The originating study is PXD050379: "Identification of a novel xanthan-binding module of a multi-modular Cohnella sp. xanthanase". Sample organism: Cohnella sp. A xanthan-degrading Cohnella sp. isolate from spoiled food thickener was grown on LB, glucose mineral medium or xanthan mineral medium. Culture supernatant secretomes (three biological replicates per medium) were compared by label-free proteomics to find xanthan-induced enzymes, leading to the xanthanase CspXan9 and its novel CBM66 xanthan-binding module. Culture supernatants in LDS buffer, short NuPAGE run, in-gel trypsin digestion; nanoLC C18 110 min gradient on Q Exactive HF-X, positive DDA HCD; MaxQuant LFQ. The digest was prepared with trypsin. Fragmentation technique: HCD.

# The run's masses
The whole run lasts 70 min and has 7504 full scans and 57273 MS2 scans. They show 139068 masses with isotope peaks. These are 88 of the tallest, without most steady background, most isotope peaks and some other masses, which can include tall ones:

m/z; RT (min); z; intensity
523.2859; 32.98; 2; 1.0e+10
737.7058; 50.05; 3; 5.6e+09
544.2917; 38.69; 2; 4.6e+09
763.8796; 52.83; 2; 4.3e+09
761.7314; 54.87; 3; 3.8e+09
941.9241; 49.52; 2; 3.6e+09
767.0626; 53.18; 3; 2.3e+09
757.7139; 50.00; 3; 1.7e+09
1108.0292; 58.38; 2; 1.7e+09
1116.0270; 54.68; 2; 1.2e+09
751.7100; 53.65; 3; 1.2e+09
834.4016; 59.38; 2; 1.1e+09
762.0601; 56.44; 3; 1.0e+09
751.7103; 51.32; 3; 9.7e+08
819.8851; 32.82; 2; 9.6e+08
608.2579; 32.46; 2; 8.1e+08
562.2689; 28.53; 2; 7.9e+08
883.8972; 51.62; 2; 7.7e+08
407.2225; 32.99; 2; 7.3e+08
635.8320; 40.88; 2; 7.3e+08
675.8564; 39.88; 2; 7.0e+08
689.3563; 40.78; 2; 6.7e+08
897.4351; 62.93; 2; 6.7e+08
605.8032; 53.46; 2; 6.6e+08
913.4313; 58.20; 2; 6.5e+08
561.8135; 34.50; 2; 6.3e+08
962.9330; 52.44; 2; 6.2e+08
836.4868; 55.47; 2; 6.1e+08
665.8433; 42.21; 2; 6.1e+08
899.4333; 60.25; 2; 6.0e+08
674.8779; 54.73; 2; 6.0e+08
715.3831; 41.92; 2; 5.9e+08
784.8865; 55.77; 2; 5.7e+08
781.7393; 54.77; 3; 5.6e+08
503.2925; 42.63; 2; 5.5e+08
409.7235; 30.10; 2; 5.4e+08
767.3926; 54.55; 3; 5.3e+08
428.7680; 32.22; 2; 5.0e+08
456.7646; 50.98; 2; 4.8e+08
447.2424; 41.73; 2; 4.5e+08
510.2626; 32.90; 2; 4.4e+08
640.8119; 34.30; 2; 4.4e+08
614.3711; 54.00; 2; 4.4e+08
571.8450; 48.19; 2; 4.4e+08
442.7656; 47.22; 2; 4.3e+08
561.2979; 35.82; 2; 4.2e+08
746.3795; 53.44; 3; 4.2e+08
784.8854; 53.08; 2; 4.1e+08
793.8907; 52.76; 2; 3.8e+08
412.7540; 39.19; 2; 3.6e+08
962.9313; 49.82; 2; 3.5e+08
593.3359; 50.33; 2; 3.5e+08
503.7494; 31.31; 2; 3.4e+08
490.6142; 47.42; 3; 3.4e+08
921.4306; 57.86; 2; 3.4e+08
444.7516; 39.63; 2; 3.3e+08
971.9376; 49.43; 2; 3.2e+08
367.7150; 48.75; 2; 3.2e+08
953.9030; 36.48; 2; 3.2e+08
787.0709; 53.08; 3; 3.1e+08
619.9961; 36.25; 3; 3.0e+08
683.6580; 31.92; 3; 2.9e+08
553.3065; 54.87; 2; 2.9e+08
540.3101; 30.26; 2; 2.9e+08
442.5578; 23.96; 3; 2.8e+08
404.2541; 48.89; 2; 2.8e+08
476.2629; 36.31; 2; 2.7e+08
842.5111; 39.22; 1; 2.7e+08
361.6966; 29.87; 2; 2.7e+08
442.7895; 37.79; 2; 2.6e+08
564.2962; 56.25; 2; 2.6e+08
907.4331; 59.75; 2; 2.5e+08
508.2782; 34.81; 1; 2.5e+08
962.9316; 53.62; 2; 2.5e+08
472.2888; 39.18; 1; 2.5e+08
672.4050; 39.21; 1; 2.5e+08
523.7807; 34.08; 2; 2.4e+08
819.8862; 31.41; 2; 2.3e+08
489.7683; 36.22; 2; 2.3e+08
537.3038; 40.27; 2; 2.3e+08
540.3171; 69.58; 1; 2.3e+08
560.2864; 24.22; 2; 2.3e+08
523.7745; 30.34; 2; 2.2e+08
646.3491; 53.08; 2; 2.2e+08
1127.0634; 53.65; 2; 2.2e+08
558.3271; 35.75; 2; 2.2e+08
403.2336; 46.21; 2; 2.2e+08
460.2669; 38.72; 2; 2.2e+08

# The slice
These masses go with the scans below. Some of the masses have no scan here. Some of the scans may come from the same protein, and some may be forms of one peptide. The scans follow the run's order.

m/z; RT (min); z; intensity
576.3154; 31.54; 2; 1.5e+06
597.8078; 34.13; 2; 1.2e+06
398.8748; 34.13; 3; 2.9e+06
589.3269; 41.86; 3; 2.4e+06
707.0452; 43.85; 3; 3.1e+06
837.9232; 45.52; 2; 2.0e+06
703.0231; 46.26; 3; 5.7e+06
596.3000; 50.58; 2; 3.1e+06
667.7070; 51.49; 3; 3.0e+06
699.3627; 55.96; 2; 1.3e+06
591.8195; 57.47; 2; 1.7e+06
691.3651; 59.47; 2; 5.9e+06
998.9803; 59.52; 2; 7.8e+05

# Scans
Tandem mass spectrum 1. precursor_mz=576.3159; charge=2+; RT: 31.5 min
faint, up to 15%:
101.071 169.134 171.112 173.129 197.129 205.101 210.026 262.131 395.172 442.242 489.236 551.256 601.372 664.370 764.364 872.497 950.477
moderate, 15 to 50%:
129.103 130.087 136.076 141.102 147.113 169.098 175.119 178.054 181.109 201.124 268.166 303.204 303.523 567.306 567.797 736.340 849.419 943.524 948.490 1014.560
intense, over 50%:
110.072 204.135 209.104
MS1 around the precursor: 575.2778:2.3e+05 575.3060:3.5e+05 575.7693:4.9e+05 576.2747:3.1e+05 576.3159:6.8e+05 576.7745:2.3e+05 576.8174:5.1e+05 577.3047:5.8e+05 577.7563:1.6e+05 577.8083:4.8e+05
Peak identities:
110.072: immonium H
129.103: y1-H2O
130.087: y1-NH3
147.113: y1
181.109: a2
204.135: y2
209.104: b2
262.131: b3-H2O
303.204: y3
395.172: b4
551.256: b6
567.306: prec-H2O++
567.797: prec-NH3++
601.372: y7
736.340: b9
849.419: b10
872.497: y10
943.524: y11
948.490: b11
1014.560: y12
First choice: HAADGVGGAIVGK
Reliability: 99%
Source protein: 1-(5-phosphoribosyl)-5-[(5-phosphoribosylamino)methylideneamino] imidazole-4-carboxamide isomerase (hisA, A0ABT6TPP7, Cohnella hashimotonis)

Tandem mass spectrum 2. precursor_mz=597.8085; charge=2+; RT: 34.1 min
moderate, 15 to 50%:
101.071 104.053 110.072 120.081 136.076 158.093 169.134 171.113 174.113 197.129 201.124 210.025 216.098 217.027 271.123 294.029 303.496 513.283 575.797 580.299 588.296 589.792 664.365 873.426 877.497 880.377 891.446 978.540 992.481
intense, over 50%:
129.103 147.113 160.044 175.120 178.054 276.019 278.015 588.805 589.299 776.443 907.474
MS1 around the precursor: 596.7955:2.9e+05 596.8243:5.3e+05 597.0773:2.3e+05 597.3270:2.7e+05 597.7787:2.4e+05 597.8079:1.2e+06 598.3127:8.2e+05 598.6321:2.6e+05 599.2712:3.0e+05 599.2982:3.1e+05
Peak identities:
101.071: immonium Q
104.053: immonium M
120.081: immonium F
158.093: y1-NH3
175.120: y1
271.123: b2-NH3
588.805: prec-H2O++
589.299: prec-NH3++
873.426: b7
907.474: y7
First choice: MRETINQFR
Reliability: 90%
Source protein: Toxic anion resistance protein (KB449_22275, A0ABT6TN04, Cohnella hashimotonis)

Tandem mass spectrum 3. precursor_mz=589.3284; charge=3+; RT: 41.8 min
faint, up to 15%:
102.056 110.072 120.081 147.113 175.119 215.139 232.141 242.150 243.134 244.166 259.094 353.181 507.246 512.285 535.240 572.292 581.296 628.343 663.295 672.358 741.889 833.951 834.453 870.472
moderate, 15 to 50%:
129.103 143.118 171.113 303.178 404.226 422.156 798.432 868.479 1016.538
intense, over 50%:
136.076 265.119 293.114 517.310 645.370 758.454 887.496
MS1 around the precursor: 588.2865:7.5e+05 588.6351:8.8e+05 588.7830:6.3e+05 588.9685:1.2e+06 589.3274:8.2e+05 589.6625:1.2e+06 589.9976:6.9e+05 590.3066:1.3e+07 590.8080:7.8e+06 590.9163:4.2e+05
Peak identities:
102.056: immonium E
129.103: y1-H2O
143.118: a2
147.113: y1
171.113: b2
672.358: y6
741.889: y13++
798.432: y14++
833.951: y15++
834.453: y15++ M+1
868.479: y8
First choice: VAIEEEVKPVPEEVAK
Reliability: 90%
Source protein: Toxic anion resistance protein (KB449_22275, A0ABT6TN04, Cohnella hashimotonis)
Another precursor seems to contribute: YEELQITAGR (2+), giving y1 175.119, y2 232.141, b2 293.114, y3 303.178, y4 404.226, b3 422.156, y5 517.310, b4 535.240, y6 645.370, y7 758.454, y8 887.496, y9 1016.538

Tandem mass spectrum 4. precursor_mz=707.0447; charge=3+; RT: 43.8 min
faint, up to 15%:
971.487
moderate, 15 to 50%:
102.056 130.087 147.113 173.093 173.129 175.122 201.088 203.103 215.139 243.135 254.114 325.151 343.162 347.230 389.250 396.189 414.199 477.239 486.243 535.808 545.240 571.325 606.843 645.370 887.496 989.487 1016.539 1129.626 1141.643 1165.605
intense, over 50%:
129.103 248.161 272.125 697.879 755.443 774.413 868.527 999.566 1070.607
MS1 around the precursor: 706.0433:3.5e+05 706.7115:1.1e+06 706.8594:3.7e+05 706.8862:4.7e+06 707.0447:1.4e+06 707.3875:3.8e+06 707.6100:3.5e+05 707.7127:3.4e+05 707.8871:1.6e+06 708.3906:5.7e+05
Peak identities:
102.056: immonium E
175.122: y1
203.103: b2
389.250: y3
486.243: b9-H2O++
645.370: y5
774.413: y6
887.496: y7
971.487: b9-H2O
989.487: b9
1016.539: y8
1129.626: y9
First choice: TTLKNDNTTLEIEQQTLR via the M+1 peak
Reliability: 90%
Source protein: Toxic anion resistance protein (KB449_22275, A0ABT6TN04, Cohnella hashimotonis)

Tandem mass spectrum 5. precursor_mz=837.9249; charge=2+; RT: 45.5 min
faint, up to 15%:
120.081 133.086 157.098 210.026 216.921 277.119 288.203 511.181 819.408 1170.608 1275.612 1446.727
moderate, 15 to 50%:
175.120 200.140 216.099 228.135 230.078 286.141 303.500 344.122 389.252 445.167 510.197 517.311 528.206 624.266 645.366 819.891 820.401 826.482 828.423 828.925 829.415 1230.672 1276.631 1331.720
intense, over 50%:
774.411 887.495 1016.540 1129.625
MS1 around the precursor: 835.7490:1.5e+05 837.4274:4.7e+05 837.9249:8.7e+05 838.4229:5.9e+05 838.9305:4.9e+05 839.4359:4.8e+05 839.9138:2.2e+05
Peak identities:
175.120: y1
216.099: internal NT
230.078: b2
288.203: y2
344.122: b3
389.252: y3
445.167: b4
517.311: y4
528.206: b5-H2O
645.366: y5
774.411: y6
829.415: prec-NH3++
887.495: y7
1016.540: y8
1129.625: y9
1230.672: y10
1331.720: y11
First choice: NDNTTLEIEQQTLR
Reliability: 85%
Other possibilities: NDNTTLELEQQTLR - 15%
Leucine and isoleucine cannot be told apart here.
Source protein: Toxic anion resistance protein (KB449_22275, A0ABT6TN04, Cohnella hashimotonis)

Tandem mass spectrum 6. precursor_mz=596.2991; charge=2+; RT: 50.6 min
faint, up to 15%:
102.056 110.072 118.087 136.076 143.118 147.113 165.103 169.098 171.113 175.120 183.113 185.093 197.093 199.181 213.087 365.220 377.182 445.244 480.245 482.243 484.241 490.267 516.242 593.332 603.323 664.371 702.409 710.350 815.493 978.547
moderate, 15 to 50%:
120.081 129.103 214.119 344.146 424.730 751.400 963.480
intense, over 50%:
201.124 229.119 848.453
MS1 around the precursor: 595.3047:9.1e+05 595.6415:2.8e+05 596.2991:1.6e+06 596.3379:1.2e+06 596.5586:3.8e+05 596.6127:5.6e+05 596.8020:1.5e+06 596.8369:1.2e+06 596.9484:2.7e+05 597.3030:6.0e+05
Peak identities: no assignments
First choice: unidentified

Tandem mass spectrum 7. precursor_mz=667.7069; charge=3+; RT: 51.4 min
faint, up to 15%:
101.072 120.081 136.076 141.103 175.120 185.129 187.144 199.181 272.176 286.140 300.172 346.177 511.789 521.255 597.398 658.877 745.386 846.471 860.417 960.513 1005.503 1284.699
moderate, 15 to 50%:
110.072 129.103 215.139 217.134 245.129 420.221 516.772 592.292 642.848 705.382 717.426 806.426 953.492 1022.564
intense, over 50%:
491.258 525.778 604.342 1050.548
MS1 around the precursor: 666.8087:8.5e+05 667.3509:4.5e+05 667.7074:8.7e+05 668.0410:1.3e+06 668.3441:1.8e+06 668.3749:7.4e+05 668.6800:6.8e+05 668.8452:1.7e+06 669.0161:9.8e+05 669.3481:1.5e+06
Peak identities:
101.072: immonium Q
175.120: y1
346.177: y3-NH3
420.221: y4
491.258: y5
597.398: b5
604.342: y6
642.848: b11++
717.426: y7
846.471: y8
960.513: y9
First choice: KIELLNQTTNELIAGTSR
Reliability: 90%
Source protein: Toxic anion resistance protein (KB449_22275, A0ABT6TN04, Cohnella hashimotonis)

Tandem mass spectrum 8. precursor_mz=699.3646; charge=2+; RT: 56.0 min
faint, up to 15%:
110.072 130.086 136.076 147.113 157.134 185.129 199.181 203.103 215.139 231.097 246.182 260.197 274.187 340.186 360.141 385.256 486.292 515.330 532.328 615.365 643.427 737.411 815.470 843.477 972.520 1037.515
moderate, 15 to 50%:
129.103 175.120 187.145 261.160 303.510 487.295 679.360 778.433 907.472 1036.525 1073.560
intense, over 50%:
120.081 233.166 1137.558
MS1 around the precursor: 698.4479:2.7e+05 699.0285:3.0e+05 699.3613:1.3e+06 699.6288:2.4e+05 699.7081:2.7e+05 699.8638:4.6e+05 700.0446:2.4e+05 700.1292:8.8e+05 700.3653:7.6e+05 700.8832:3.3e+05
Peak identities:
120.081: immonium F
175.120: y1
187.145: internal IT-CO
203.103: internal TE-CO
215.139: internal IT
231.097: internal TE
233.166: a2
261.160: b2
340.186: y5++
360.141: internal TEE
385.256: y3
532.328: y4
615.365: y5-CH4SO
679.360: y5
778.433: y6
843.477: y7-CH4SO
907.472: y7
972.520: y8-CH4SO
1036.525: y8
1073.560: y9-CH4SO
1137.558: y9
First choice: FITEEVM(ox)FPLR
Reliability: 99%
Source protein: Toxic anion resistance protein (KB449_22275, A0ABT6TN04, Cohnella hashimotonis)

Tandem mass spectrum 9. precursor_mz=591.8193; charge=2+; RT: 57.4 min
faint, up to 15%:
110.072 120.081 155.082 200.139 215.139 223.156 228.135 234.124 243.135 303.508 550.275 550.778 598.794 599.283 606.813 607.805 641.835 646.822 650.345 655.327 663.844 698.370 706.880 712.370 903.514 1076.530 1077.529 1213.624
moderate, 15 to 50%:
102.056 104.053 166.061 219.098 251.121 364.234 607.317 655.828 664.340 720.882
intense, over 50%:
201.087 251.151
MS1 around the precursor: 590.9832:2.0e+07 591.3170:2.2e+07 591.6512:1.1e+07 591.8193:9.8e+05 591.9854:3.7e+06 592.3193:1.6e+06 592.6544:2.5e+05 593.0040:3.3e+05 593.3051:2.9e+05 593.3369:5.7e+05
Peak identities:
104.053: immonium M
120.081: immonium F
251.121: a2
903.514: y8
First choice: MFDLNLSLTK via the M+1 peak
Reliability: 60%
Source protein: Sugar ABC transporter permease (KB449_26650, A0ABT6TNX6, Cohnella hashimotonis), if the peptide is right

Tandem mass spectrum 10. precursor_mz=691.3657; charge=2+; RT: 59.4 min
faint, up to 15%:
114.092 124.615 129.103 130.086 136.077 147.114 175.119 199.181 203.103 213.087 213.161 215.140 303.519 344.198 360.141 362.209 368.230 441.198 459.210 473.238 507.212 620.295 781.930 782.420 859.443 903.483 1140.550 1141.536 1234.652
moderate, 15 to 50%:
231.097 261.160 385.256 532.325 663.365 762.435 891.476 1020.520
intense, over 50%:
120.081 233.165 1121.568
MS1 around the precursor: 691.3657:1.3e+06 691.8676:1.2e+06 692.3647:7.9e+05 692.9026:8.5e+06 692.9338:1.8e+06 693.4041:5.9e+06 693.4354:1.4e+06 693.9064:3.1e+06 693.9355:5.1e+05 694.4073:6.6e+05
Compared with scan 8, the neutral mass is about 16.00 Da lighter. The peaks in common include that scan's b2, y1, y3 and y4. Shifted by that mass: that scan's y5 to 663.365, y6 to 762.435, y7 to 891.476, y8 to 1020.520, y9 to 1121.568.
Peak identities:
120.081: immonium F
175.119: y1
203.103: internal TE-CO
213.087: internal TE-H2O
215.140: internal IT
231.097: internal TE
233.165: a2
261.160: b2
344.198: b3-H2O
360.141: internal TEE
362.209: b3
368.230: y3-NH3
385.256: y3
459.210: internal TEEV
473.238: b4-H2O
532.325: y4
620.295: b5
663.365: y5
762.435: y6
891.476: y7
1020.520: y8
1121.568: y9
1234.652: y10
First choice: FITEEVMFPLR
Reliability: 99%
Source protein: Toxic anion resistance protein (KB449_22275, A0ABT6TN04, Cohnella hashimotonis)

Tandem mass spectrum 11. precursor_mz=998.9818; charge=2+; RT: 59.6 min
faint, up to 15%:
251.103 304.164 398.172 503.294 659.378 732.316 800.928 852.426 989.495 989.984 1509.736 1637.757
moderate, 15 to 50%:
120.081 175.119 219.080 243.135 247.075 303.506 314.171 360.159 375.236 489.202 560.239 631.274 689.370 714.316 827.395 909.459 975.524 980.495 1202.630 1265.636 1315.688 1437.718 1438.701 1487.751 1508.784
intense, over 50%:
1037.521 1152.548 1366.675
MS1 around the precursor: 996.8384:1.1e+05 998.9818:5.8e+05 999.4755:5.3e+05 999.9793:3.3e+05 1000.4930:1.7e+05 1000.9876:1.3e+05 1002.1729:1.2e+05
Peak identities:
175.119: y1
219.080: a2
243.135: internal LE
247.075: b2
314.171: internal LEA
360.159: b3
375.236: y3
489.202: b4
503.294: y4
560.239: b5
631.274: b6
689.370: y5
714.316: b7-H2O
732.316: b7
827.395: b8-H2O
909.459: y7
980.495: y8
1037.521: y9
1152.548: y10
1265.636: y11
1366.675: y12
1437.718: y13
First choice: DMLEAATIDGAGYWQSIR
Reliability: 99%
Source protein: Sugar ABC transporter permease (KB449_26650, A0ABT6TNX6, Cohnella hashimotonis)

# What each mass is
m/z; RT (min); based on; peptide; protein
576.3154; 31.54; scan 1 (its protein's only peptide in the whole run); HAADGVGGAIVGK; hisA (rests on one peptide)
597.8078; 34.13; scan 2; MRETINQFR; Toxic anion resistance protein (A0ABT6TN04)
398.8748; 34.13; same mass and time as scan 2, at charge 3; MRETINQFR; Toxic anion resistance protein (A0ABT6TN04)
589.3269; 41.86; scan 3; VAIEEEVKPVPEEVAK; Toxic anion resistance protein (A0ABT6TN04)
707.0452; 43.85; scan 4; TTLKNDNTTLEIEQQTLR via the M+1 peak; Toxic anion resistance protein (A0ABT6TN04)
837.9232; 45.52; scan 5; NDNTTLEIEQQTLR; Toxic anion resistance protein (A0ABT6TN04)
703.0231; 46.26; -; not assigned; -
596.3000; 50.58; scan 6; not assigned; -
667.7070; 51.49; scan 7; KIELLNQTTNELIAGTSR; Toxic anion resistance protein (A0ABT6TN04)
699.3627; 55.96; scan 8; FITEEVM(ox)FPLR; Toxic anion resistance protein (A0ABT6TN04)
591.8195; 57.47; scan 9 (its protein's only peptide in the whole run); MFDLNLSLTK via the M+1 peak (uncertain); Sugar ABC transporter permease (A0ABT6TNX6), if the peptide is right (rests on one peptide)
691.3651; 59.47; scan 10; FITEEVMFPLR; Toxic anion resistance protein (A0ABT6TN04)
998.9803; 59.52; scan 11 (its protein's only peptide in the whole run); DMLEAATIDGAGYWQSIR; Sugar ABC transporter permease (A0ABT6TNX6) (rests on one peptide)

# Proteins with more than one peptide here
- Scans 2, 3, 4, 5, 7, 8 and 10: 6 peptides of Toxic anion resistance protein (KB449_22275, A0ABT6TN04, Cohnella hashimotonis). These scans cover residues 15-30, 155-172, 211-221, 285-302 and 350-358 of its 379 residues.